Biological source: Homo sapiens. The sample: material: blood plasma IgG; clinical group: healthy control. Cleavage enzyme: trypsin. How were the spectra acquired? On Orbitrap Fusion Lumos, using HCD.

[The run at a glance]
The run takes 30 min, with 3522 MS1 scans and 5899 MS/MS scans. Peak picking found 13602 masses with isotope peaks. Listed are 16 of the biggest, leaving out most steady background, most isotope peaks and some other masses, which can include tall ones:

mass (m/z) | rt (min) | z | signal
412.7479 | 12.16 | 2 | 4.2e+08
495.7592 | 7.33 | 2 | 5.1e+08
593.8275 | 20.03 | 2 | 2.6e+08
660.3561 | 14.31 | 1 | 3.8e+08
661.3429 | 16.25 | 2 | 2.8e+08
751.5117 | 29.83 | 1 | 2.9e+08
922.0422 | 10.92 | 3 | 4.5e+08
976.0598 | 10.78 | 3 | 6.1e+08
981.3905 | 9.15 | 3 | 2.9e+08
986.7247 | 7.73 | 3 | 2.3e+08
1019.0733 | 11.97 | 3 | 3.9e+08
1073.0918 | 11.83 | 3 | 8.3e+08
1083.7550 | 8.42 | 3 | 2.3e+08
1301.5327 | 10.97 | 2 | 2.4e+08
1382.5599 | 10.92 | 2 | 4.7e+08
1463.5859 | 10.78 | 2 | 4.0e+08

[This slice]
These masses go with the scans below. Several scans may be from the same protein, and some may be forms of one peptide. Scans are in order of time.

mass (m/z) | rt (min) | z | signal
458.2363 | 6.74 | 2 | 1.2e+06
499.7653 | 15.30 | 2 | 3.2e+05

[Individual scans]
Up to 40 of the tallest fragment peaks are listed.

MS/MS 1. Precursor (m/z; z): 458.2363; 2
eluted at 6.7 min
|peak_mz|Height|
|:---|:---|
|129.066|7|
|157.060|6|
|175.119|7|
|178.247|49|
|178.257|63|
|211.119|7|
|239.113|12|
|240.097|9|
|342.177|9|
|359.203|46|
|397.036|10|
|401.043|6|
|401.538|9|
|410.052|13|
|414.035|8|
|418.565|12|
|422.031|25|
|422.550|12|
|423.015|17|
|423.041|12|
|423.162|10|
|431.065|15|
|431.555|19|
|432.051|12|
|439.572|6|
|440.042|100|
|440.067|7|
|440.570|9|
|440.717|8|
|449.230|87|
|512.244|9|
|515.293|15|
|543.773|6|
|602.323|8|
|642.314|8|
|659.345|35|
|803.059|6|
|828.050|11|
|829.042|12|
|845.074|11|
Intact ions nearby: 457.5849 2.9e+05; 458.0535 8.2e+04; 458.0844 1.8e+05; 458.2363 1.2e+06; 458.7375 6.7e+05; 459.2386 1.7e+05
Annotation:
y1	175.119
y3	359.203
y5	515.293
y6	602.323
y7	659.345
y3-NH3	342.177
y7-NH3	642.314
b2-H2O	239.113
b2-NH3	240.097
precursor-H2O^2	449.230
Likeliest peptide: QQGSGVPSR
Probability: 99%
From: Immunoglobulin lambda variable 5-39 (IGLV5-39, A0A0G2JS06) (or a close relative)

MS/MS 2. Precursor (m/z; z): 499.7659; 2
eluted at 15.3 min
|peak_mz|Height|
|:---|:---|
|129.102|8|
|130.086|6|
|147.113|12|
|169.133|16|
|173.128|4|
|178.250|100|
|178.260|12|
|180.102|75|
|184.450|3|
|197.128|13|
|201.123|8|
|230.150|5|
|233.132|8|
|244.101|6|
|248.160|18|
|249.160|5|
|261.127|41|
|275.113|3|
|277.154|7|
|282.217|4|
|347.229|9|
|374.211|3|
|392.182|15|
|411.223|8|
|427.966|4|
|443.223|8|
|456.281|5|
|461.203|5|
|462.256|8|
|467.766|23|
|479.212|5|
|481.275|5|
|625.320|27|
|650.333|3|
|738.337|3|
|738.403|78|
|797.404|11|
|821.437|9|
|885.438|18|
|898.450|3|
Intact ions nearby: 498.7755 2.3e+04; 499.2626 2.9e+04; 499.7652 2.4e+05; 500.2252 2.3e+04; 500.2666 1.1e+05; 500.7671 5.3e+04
Annotation: nothing assigned
Likeliest peptide: no reliable match

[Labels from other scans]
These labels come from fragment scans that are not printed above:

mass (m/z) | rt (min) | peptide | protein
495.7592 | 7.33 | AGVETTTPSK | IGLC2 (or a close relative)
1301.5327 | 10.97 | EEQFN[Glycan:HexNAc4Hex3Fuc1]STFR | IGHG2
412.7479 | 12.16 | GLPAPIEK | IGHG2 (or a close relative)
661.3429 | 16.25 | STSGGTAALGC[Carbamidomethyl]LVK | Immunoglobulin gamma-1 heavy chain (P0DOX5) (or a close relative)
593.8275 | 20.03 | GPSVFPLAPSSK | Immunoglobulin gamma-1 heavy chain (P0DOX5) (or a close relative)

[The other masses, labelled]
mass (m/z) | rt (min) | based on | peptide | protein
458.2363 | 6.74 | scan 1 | QQGSGVPSR | IGLV5-39 (or a close relative)
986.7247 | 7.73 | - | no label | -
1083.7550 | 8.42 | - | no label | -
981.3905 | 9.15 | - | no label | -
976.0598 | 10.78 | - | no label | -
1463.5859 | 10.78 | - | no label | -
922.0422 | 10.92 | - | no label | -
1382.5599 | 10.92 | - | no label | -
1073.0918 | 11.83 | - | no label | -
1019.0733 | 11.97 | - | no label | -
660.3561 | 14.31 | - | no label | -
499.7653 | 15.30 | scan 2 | no label | -
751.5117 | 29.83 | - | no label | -